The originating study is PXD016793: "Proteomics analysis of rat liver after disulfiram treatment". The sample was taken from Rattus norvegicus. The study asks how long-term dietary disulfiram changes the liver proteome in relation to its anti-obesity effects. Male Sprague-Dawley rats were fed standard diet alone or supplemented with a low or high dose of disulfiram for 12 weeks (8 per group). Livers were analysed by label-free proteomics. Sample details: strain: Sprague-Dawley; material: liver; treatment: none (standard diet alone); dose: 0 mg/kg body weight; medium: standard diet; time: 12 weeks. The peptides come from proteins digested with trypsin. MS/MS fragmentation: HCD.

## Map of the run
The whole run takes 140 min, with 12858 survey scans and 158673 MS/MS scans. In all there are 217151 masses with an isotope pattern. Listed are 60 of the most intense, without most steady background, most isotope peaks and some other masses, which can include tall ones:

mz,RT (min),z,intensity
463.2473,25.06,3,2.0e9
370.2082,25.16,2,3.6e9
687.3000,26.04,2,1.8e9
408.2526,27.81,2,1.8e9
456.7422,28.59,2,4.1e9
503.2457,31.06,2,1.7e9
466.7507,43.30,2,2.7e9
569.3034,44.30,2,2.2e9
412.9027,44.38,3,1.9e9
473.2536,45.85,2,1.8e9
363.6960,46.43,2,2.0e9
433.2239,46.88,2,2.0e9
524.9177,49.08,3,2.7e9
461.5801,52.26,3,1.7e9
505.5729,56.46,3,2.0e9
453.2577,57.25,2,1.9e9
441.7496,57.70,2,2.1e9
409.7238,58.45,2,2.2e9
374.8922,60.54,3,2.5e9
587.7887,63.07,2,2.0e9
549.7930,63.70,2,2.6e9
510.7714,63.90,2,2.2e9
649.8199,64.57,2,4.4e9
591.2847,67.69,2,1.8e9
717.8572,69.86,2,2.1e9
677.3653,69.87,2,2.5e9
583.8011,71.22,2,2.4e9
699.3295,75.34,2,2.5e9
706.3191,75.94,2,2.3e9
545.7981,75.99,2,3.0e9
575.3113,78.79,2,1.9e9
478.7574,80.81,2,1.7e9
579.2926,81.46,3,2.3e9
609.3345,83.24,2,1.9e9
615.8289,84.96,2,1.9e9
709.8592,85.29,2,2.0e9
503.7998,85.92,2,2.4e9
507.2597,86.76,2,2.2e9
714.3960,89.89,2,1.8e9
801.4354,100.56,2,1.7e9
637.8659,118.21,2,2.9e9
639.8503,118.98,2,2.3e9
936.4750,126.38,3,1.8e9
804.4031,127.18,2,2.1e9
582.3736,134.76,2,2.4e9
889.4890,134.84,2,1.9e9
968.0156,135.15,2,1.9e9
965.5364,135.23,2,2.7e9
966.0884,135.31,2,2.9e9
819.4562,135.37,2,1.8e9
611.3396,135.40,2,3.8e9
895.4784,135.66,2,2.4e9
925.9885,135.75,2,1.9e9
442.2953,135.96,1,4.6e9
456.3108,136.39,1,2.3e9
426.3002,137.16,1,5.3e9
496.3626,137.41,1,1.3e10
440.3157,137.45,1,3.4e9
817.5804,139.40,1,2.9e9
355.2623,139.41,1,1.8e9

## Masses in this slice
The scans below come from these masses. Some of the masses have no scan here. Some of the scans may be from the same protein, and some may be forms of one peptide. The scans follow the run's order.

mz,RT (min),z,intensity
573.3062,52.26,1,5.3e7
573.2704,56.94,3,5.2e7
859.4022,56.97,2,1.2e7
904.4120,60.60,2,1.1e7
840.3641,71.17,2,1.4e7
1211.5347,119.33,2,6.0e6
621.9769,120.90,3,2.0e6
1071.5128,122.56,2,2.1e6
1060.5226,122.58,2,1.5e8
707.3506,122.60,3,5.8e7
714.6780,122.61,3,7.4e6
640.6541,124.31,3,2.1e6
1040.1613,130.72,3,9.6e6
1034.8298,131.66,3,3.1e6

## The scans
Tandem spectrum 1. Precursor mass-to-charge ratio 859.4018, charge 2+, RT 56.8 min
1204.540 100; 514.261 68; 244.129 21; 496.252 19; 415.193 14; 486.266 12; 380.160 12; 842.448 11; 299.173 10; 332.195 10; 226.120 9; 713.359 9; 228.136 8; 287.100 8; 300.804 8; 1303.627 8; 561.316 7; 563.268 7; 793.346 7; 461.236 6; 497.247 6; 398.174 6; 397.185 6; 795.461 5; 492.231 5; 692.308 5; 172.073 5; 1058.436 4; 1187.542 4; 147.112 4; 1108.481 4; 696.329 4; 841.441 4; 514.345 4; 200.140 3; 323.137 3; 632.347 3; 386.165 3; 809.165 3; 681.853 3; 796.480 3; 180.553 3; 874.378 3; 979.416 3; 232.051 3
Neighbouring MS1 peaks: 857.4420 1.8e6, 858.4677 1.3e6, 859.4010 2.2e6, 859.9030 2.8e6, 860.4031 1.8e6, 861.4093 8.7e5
Hits: {"GNDKVPGAWTEAC[+57.0215]GQK": "99%"}
Source protein: Cytosolic 10-formyltetrahydrofolate dehydrogenase (Aldh1l1, P28037)
Peak assignments: 147.112 -> y1, 172.073 -> b2, 226.120 -> internal PGA, 244.129 -> internal DK, 287.100 -> b3, 332.195 -> y3, 397.185 -> b4-H2O, 398.174 -> b4-NH3, 415.193 -> b4, 486.266 -> a5, 492.231 -> y4, 496.252 -> b5-H2O, 497.247 -> b5-NH3, 514.261 -> b5, 563.268 -> y5, 692.308 -> y6, 793.346 -> y7, 979.416 -> y8, 1187.542 -> y11-NH3, 1204.540 -> y11, 1303.627 -> y12

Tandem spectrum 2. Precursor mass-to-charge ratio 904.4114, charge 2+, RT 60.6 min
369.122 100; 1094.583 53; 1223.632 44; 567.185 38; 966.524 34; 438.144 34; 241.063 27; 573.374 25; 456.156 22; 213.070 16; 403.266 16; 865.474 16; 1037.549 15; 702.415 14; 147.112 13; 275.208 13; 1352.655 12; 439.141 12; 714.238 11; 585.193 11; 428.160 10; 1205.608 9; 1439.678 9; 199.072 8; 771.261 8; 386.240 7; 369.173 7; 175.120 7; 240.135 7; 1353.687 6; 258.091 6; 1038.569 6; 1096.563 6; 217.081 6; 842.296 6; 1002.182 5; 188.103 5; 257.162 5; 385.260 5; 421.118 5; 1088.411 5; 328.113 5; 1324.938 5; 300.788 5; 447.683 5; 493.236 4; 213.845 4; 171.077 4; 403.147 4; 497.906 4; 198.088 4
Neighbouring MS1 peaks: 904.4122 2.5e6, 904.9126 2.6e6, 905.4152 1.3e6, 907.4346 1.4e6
Hits: {"C[+39.9949]PQSEEGATYEGIQKK": "75%", "something else": "25%"}
Source protein: Cytosolic 10-formyltetrahydrofolate dehydrogenase (Aldh1l1, P28037), if the peptide is right
Peak assignments: 147.112 -> y1, 199.072 -> internal SE-H2O, 213.070 -> a2, 217.081 -> internal SE, 241.063 -> b2, 257.162 -> internal QK, 275.208 -> y2, 369.122 -> b3, 386.240 -> y3-NH3, 403.147 -> internal SEEG, 403.266 -> y3, 428.160 -> a4, 438.144 -> b4-H2O, 456.156 -> b4, 567.185 -> b5-H2O, 573.374 -> y5, 585.193 -> b5, 702.415 -> y6, 714.238 -> b6, 771.261 -> b7, 842.296 -> b8, 865.474 -> y7, 966.524 -> y8, 1037.549 -> y9, 1088.411 -> b10-H2O, 1094.583 -> y10, 1205.608 -> y11-H2O, 1223.632 -> y11, 1352.655 -> y12, 1439.678 -> y13

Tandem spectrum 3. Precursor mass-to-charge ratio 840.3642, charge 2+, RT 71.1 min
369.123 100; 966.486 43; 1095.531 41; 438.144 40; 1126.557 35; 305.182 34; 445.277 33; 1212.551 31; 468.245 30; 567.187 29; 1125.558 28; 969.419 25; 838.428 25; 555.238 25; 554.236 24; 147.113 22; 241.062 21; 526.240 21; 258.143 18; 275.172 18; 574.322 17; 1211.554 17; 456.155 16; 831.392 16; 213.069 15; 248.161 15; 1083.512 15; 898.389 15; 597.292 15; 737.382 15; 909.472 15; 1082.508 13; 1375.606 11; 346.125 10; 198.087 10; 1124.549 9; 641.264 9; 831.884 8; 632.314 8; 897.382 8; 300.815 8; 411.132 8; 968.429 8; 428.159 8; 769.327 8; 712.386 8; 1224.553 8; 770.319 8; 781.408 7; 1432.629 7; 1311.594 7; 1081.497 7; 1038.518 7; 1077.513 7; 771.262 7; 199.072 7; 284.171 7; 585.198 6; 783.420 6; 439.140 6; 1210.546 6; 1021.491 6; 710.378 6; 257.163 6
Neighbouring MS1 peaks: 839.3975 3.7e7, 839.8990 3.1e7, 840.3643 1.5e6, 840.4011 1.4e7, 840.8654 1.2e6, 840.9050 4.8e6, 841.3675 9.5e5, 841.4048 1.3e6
Hits: {"C[+39.9949]PQSEEGATYEGIQK": "75%", "something else": "25%"}
Source protein: Cytosolic 10-formyltetrahydrofolate dehydrogenase (Aldh1l1, P28037), if the peptide is right
Peak assignments: 147.113 -> y1, 213.069 -> a2, 241.062 -> b2, 257.163 -> y2-H2O, 258.143 -> y2-NH3, 275.172 -> y2, 346.125 -> internal SEE, 369.123 -> b3, 428.159 -> a4, 438.144 -> b4-H2O, 445.277 -> y4, 456.155 -> b4, 567.187 -> b5-H2O, 574.322 -> y5, 585.198 -> b5, 737.382 -> y6, 771.262 -> b7, 838.428 -> y7, 909.472 -> y8, 966.486 -> y9, 1077.513 -> y10-H2O, 1095.531 -> y10, 1311.594 -> y12

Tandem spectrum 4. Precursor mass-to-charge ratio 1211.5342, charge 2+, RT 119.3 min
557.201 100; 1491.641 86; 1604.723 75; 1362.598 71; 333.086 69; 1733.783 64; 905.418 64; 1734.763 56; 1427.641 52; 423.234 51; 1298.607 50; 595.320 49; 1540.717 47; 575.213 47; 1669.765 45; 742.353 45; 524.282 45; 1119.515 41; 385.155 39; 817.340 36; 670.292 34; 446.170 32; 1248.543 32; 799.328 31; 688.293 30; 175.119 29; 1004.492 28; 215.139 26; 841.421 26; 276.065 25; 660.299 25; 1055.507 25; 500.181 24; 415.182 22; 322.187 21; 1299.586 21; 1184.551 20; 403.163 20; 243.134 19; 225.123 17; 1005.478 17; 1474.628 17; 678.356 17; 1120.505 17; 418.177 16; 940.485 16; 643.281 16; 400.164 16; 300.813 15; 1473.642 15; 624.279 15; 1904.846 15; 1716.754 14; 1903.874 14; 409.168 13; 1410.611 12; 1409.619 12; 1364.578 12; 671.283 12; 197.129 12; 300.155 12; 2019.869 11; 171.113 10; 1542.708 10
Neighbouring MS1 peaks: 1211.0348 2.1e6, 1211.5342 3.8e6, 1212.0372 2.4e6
Hits: {"ELC[+57.0215]DGLELENEDVYM[+15.9949]ATTFR as its M+1 isotope": "99%"}
Source protein: Cytosolic 10-formyltetrahydrofolate dehydrogenase (Aldh1l1, P28037)
Peak assignments: 171.113 -> internal GL, 175.119 -> y1, 215.139 -> a2, 225.123 -> b2-H2O, 243.134 -> b2, 276.065 -> internal C[+57.0215]D, 300.155 -> internal GLE, 322.187 -> y2, 333.086 -> internal C[+57.0215]DG, 385.155 -> b3-H2O, 403.163 -> b3, 415.182 -> internal DGLE, 423.234 -> y3, 446.170 -> internal LC[+57.0215]DG, 500.181 -> b4-H2O, 524.282 -> y4, 557.201 -> b5-H2O, 575.213 -> b5, 595.320 -> y5, 660.299 -> a6, 670.292 -> b6-H2O, 678.356 -> y6-CH4SO, 688.293 -> b6, 742.353 -> y6, 799.328 -> b7-H2O, 817.340 -> b7, 841.421 -> y7-CH4SO, 905.418 -> y7, 940.485 -> y8-CH4SO, 1004.492 -> y8, 1119.515 -> y9, 1184.551 -> y10-CH4SO, 1298.607 -> y11-CH4SO, 1362.598 -> y11, 1427.641 -> y12-CH4SO, 1473.642 -> y12-H2O, 1491.641 -> y12, 1540.717 -> y13-CH4SO, 1604.723 -> y13, 1669.765 -> y14-CH4SO, 1716.754 -> y14-NH3, 1733.783 -> y14, 1903.874 -> y16

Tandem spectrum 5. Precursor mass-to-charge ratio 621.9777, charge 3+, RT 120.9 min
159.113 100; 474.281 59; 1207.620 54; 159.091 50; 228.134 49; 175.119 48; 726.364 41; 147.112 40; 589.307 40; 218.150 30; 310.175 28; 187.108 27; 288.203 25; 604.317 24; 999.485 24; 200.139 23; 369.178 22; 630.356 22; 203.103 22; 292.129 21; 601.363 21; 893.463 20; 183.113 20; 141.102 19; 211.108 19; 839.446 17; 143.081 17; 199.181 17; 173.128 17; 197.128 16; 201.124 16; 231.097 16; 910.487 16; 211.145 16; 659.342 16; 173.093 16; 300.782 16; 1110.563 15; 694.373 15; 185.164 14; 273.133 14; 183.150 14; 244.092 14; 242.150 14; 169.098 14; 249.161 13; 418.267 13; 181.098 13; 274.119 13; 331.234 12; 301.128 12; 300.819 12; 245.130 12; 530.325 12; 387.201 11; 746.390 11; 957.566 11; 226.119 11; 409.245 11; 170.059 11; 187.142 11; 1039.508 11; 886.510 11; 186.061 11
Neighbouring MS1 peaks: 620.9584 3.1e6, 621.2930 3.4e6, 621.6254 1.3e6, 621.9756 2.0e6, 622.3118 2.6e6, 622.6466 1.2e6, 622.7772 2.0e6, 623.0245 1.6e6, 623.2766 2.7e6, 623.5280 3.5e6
Hits: {"INWDQPAEAIHN[+0.9840]WIR": "99%"}
Source protein: Cytosolic 10-formyltetrahydrofolate dehydrogenase (Aldh1l1, P28037)
Peak assignments: 159.091 -> imm W, 175.119 -> y1, 200.139 -> a2, 211.108 -> b2-NH3, 228.134 -> b2, 288.203 -> y2, 369.178 -> internal PAEA, 474.281 -> y3, 589.307 -> y4, 604.317 -> y10^2+, 659.342 -> y11-H2O^2+, 726.364 -> y5, 839.446 -> y6, 893.463 -> y7-NH3, 910.487 -> y7, 1110.563 -> y9, 1207.620 -> y10

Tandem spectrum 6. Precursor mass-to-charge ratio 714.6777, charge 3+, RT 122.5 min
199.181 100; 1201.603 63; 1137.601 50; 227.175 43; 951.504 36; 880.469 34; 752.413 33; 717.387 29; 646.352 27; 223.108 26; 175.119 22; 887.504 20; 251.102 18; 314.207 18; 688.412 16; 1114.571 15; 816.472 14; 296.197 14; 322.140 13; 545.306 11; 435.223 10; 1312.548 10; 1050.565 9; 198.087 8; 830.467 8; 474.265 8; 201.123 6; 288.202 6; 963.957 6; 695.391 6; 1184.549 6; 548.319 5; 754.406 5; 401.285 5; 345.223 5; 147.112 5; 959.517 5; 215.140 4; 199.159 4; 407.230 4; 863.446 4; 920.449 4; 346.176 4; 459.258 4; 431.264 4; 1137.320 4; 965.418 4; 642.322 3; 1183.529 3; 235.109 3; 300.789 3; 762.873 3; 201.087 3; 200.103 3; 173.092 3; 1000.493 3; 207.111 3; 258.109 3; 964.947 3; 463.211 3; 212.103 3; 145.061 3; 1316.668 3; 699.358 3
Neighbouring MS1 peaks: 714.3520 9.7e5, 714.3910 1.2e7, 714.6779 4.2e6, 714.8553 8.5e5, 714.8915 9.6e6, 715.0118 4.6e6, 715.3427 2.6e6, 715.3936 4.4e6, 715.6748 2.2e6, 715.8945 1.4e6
Hits: {"GSASSDLELTEAELATAEAVR and a sodium ion in place of a proton (+21.982 Da), position not fixed by the fragments": "90%"}
Source protein: Cytosolic 10-formyltetrahydrofolate dehydrogenase (Aldh1l1, P28037)
Peak assignments: 145.061 -> b2, 175.119 -> y1, 198.087 -> b3-H2O, 345.223 -> y3, 407.230 -> y8-NH3^2+, 474.265 -> y4, 545.306 -> y5, 646.352 -> y6, 717.387 -> y7, 762.873 -> y14^2+, 830.467 -> y8, 920.449 -> y17^2+, 959.517 -> y9, 963.957 -> y18^2+, 965.418 -> b10-H2O, 1183.529 -> b12, 1312.548 -> b13

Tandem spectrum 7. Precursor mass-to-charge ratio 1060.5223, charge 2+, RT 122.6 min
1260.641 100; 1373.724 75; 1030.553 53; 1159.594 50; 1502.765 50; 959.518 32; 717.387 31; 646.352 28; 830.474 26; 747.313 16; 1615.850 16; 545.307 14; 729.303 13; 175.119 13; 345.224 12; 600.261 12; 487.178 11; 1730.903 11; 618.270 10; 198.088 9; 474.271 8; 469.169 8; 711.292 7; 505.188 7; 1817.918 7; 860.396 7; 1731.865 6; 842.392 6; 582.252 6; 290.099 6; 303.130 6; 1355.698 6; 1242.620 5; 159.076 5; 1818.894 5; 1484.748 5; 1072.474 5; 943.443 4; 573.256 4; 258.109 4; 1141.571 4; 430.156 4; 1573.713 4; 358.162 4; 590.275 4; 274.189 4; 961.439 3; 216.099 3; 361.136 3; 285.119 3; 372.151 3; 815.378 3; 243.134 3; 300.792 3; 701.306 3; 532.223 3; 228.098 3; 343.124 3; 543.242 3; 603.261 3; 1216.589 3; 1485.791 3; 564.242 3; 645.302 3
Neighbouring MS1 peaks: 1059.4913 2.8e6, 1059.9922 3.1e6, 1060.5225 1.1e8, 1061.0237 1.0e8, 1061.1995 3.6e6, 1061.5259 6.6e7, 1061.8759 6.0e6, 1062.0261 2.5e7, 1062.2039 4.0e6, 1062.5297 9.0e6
Compared with scan 6, the neutral mass is about 21.98 Da lighter. Shared peaks include scan 6's y1, y3, y4, y5, y6, y7, y8 and y9.
Hits: {"GSASSDLELTEAELATAEAVR": "99%"}
Source protein: Cytosolic 10-formyltetrahydrofolate dehydrogenase (Aldh1l1, P28037)
Peak assignments: 159.076 -> internal SA, 175.119 -> y1, 198.088 -> b3-H2O, 216.099 -> b3, 243.134 -> internal LE, 274.189 -> y2, 285.119 -> b4-H2O, 290.099 -> internal SSD, 303.130 -> b4, 345.224 -> y3, 358.162 -> internal DLE, 361.136 -> internal ASSD, 372.151 -> b5-H2O, 474.271 -> y4, 487.178 -> b6-H2O, 505.188 -> b6, 545.307 -> y5, 590.275 -> a7, 600.261 -> b7-H2O, 618.270 -> b7, 646.352 -> y6, 717.387 -> y7, 729.303 -> b8-H2O, 747.313 -> b8, 830.474 -> y8, 842.392 -> b9-H2O, 860.396 -> b9, 943.443 -> b10-H2O, 959.518 -> y9, 961.439 -> b10, 1030.553 -> y10, 1072.474 -> b11-H2O, 1141.571 -> y11-H2O, 1159.594 -> y11, 1242.620 -> y12-H2O, 1260.641 -> y12, 1355.698 -> y13-H2O, 1373.724 -> y13, 1484.748 -> y14-H2O, 1502.765 -> y14, 1615.850 -> y15, 1730.903 -> y16, 1817.918 -> y17

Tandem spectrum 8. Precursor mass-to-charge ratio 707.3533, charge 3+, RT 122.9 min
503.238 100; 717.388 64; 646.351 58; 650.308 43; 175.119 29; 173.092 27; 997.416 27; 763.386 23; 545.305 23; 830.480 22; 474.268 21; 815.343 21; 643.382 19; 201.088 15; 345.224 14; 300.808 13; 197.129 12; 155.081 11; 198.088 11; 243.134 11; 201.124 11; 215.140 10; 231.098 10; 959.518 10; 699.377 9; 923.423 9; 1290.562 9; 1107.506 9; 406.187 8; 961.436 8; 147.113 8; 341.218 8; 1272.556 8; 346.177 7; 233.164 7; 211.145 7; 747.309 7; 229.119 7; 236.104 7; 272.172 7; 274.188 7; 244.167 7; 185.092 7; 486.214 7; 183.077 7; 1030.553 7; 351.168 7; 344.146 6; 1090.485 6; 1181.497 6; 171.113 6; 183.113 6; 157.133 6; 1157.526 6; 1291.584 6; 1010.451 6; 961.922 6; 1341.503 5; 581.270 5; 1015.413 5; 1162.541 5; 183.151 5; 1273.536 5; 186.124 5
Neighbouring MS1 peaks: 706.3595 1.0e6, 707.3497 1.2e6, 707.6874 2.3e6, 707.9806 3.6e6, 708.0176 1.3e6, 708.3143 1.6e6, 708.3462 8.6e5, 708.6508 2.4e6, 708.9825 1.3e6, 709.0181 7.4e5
The same neutral mass as scan 7, at another charge and at about the same time. Recurring here: that scan's y3, y4, y5, y6, y7, y8, y9 and y10.
Hits: {"GSASSDLELTEAELATAEAVR": "99%"}
Source protein: Cytosolic 10-formyltetrahydrofolate dehydrogenase (Aldh1l1, P28037)
Peak assignments: 175.119 -> y1, 198.088 -> b3-H2O, 274.188 -> y2, 345.224 -> y3, 474.268 -> y4, 545.305 -> y5, 646.351 -> y6, 699.377 -> y7-H2O, 717.388 -> y7, 747.309 -> b8, 830.480 -> y8, 959.518 -> y9, 961.436 -> b10, 1030.553 -> y10, 1090.485 -> b11, 1272.556 -> b13-H2O, 1290.562 -> b13

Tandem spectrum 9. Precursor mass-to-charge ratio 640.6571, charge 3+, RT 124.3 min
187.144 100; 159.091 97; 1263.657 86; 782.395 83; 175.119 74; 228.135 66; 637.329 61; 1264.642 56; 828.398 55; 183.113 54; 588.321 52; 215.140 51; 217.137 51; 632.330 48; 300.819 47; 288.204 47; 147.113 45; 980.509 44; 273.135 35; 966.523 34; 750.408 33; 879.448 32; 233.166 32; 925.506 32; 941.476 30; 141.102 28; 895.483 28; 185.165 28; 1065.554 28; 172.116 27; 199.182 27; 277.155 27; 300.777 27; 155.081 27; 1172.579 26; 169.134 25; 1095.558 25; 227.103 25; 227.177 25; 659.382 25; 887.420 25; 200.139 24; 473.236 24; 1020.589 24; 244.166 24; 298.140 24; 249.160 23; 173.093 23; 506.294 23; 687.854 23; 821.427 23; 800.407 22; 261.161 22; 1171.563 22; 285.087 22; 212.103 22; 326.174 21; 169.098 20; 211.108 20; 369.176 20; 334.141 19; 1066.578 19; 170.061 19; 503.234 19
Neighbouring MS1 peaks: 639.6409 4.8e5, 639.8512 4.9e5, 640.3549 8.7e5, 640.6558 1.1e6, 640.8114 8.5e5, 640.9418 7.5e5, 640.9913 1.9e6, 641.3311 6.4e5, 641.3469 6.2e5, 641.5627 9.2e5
Relative to scan 5, the neutral mass is about 56.04 Da heavier. Recurring here: scan 5's b2, y1 and y2. Shifted by that mass, divided by the ion's charge: scan 5's y5 to 782.395, y6 to 895.483, y7 to 966.523, y10 to 1263.657, y10^2+ to 632.330.
Hits: {"INWDQPAEAIH[+57.0215]NWIR": "90%"}
Source protein: Cytosolic 10-formyltetrahydrofolate dehydrogenase (Aldh1l1, P28037)
Peak assignments: 159.091 -> imm W, 175.119 -> y1, 200.139 -> a2, 211.108 -> b2-NH3, 228.135 -> b2, 288.204 -> y2, 298.140 -> internal PAE, 369.176 -> internal PAEA, 588.321 -> y4, 632.330 -> y10^2+, 687.854 -> y11-NH3^2+, 782.395 -> y5, 895.483 -> y6, 966.523 -> y7, 1095.558 -> y8, 1263.657 -> y10

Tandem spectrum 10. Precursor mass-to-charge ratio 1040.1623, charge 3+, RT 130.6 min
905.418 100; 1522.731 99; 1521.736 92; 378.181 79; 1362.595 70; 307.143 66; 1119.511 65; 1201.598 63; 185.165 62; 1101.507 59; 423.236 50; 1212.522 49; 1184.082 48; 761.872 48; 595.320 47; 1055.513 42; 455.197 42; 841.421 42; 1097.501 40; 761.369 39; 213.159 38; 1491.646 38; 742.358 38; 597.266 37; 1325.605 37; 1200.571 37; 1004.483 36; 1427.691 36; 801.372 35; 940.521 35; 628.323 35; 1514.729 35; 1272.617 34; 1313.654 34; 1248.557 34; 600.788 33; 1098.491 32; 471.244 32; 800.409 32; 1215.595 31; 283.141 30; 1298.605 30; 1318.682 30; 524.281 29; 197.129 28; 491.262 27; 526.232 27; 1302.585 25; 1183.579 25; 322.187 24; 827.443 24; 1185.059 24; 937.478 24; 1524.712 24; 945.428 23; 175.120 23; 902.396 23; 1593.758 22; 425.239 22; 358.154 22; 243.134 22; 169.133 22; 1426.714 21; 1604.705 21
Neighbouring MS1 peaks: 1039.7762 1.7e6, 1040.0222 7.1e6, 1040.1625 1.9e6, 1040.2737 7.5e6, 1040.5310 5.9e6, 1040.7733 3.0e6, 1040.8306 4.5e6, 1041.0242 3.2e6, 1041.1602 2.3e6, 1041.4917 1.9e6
Hits: {"LVEEVKELC[+57.0215]DGLELENEDVYM[+15.9949]ATTFR": "99%"}
Source protein: Cytosolic 10-formyltetrahydrofolate dehydrogenase (Aldh1l1, P28037)
Peak assignments: 175.120 -> y1, 185.165 -> a2, 213.159 -> b2, 322.187 -> y2, 423.236 -> y3, 471.244 -> b4, 524.281 -> y4, 595.320 -> y5, 742.358 -> y6, 827.443 -> b7, 841.421 -> y7-CH4SO, 905.418 -> y7, 940.521 -> b8, 1004.483 -> y8, 1055.513 -> y9-CH4SO, 1101.507 -> y9-H2O, 1119.511 -> y9, 1215.595 -> b10, 1248.557 -> y10, 1272.617 -> b11, 1298.605 -> y11-CH4SO, 1362.595 -> y11, 1491.646 -> y12, 1514.729 -> b13, 1604.705 -> y13

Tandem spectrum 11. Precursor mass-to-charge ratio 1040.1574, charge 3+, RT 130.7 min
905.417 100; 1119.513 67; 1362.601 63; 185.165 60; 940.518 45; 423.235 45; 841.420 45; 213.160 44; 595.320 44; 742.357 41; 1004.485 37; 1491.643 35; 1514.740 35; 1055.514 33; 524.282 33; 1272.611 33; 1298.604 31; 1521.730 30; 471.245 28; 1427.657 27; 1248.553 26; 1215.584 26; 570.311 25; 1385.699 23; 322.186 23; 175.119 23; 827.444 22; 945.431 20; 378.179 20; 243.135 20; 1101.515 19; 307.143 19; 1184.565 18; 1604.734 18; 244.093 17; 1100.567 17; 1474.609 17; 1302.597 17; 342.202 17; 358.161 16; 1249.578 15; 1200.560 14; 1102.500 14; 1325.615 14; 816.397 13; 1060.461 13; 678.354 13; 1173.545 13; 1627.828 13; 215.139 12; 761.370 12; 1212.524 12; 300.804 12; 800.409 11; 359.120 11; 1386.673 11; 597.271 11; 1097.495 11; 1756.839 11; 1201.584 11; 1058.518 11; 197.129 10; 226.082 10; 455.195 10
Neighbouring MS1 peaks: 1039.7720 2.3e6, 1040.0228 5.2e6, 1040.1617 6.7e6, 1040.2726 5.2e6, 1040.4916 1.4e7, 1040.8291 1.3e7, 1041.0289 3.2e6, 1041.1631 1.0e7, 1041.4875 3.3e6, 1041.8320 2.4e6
Same precursor as scan 10 and at about the same time. Recurring here: scan 10's y6, y7, y8, y9, y10, y11, y12 and y13.
Hits: {"LVEEVKELC[+57.0215]DGLELENEDVYM[+15.9949]ATTFR": "99%"}
Source protein: Cytosolic 10-formyltetrahydrofolate dehydrogenase (Aldh1l1, P28037)
Peak assignments: 175.119 -> y1, 185.165 -> a2, 213.160 -> b2, 215.139 -> internal EL-CO, 226.082 -> internal EN-H2O, 243.135 -> internal EL, 244.093 -> internal EN, 322.186 -> y2, 342.202 -> b3, 358.161 -> internal VEE, 359.120 -> internal NED, 423.235 -> y3, 471.245 -> b4, 524.282 -> y4, 570.311 -> b5, 595.320 -> y5, 678.354 -> y6-CH4SO, 742.357 -> y6, 827.444 -> b7, 841.420 -> y7-CH4SO, 905.417 -> y7, 1004.485 -> y8, 1055.514 -> y9-CH4SO, 1100.567 -> b9, 1119.513 -> y9, 1215.584 -> b10, 1248.553 -> y10, 1272.611 -> b11, 1298.604 -> y11-CH4SO, 1362.601 -> y11, 1385.699 -> b12, 1474.609 -> y12-NH3, 1491.643 -> y12, 1514.740 -> b13, 1604.734 -> y13, 1627.828 -> b14

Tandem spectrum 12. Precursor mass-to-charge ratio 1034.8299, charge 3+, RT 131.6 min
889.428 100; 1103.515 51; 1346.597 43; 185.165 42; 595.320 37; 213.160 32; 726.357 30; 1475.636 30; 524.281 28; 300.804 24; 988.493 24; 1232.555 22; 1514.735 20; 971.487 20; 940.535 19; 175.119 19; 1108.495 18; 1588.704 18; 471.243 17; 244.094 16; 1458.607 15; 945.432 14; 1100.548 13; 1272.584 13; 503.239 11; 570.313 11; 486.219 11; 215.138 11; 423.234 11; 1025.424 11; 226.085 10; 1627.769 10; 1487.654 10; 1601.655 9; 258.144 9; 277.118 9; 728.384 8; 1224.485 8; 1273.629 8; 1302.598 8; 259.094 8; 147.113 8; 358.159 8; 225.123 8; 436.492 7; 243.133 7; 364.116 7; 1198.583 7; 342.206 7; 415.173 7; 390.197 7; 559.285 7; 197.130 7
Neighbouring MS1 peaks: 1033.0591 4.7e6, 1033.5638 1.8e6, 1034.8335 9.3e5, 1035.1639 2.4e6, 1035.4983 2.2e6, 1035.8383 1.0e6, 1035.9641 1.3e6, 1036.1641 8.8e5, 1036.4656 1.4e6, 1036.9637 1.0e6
Compared with scan 11, the neutral mass is about 15.98 Da lighter. Recurring here: that scan's b4, b5, b9, b13, y1, y3, y4 and y5. Moved by the same mass: scan 11's y6 to 726.357, y7 to 889.428, y8 to 988.493, y9 to 1103.515, y10 to 1232.555.
Hits: {"LVEEVKELC[+57.0215]DGLELENEDVYMATTFR": "99%"}
Source protein: Cytosolic 10-formyltetrahydrofolate dehydrogenase (Aldh1l1, P28037)
Peak assignments: 175.119 -> y1, 185.165 -> a2, 213.160 -> b2, 215.138 -> internal EL-CO, 225.123 -> internal EL-H2O, 243.133 -> internal EL, 244.094 -> internal EN, 258.144 -> internal KE, 259.094 -> internal EE, 342.206 -> b3, 358.159 -> internal VEE, 423.234 -> y3, 471.243 -> b4, 486.219 -> internal ELEN, 524.281 -> y4, 570.313 -> b5, 595.320 -> y5, 726.357 -> y6, 889.428 -> y7, 940.535 -> b8, 988.493 -> y8, 1100.548 -> b9, 1103.515 -> y9, 1232.555 -> y10, 1346.597 -> y11, 1458.607 -> y12-NH3, 1475.636 -> y12, 1514.735 -> b13, 1588.704 -> y13

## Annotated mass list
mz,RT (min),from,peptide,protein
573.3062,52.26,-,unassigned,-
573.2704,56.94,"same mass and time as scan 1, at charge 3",GNDKVPGAWTEAC[+57.0215]GQK,Aldh1l1
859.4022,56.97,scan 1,GNDKVPGAWTEAC[+57.0215]GQK,Aldh1l1
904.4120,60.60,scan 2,C[+39.9949]PQSEEGATYEGIQKK (uncertain),"Aldh1l1, if the peptide is right"
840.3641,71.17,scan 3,C[+39.9949]PQSEEGATYEGIQK (uncertain),"Aldh1l1, if the peptide is right"
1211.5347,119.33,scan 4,ELC[+57.0215]DGLELENEDVYM[+15.9949]ATTFR as its M+1 isotope,Aldh1l1
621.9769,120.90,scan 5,INWDQPAEAIHN[+0.9840]WIR,Aldh1l1
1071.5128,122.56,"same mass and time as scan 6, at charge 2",GSASSDLELTEAELATAEAVR with a sodium ion in place of a proton (+21.982 Da); the site is not settled,Aldh1l1
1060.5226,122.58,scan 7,GSASSDLELTEAELATAEAVR,Aldh1l1
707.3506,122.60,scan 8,GSASSDLELTEAELATAEAVR,Aldh1l1
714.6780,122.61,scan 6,"GSASSDLELTEAELATAEAVR plus a sodium ion in place of a proton (+21.982 Da), site not determined",Aldh1l1
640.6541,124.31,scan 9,INWDQPAEAIH[+57.0215]NWIR,Aldh1l1
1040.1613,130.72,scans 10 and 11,LVEEVKELC[+57.0215]DGLELENEDVYM[+15.9949]ATTFR,Aldh1l1
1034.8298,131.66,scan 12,LVEEVKELC[+57.0215]DGLELENEDVYMATTFR,Aldh1l1

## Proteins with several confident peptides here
- Scans 1, 4, 5, 6, 7, 8, 9, 10, 11 and 12: 5 peptides of Cytosolic 10-formyltetrahydrofolate dehydrogenase (Aldh1l1, P28037). These scans cover residues 211-241, 308-328 and 360-385 of its 902 residues. Scans 2 and 3 may belong here too.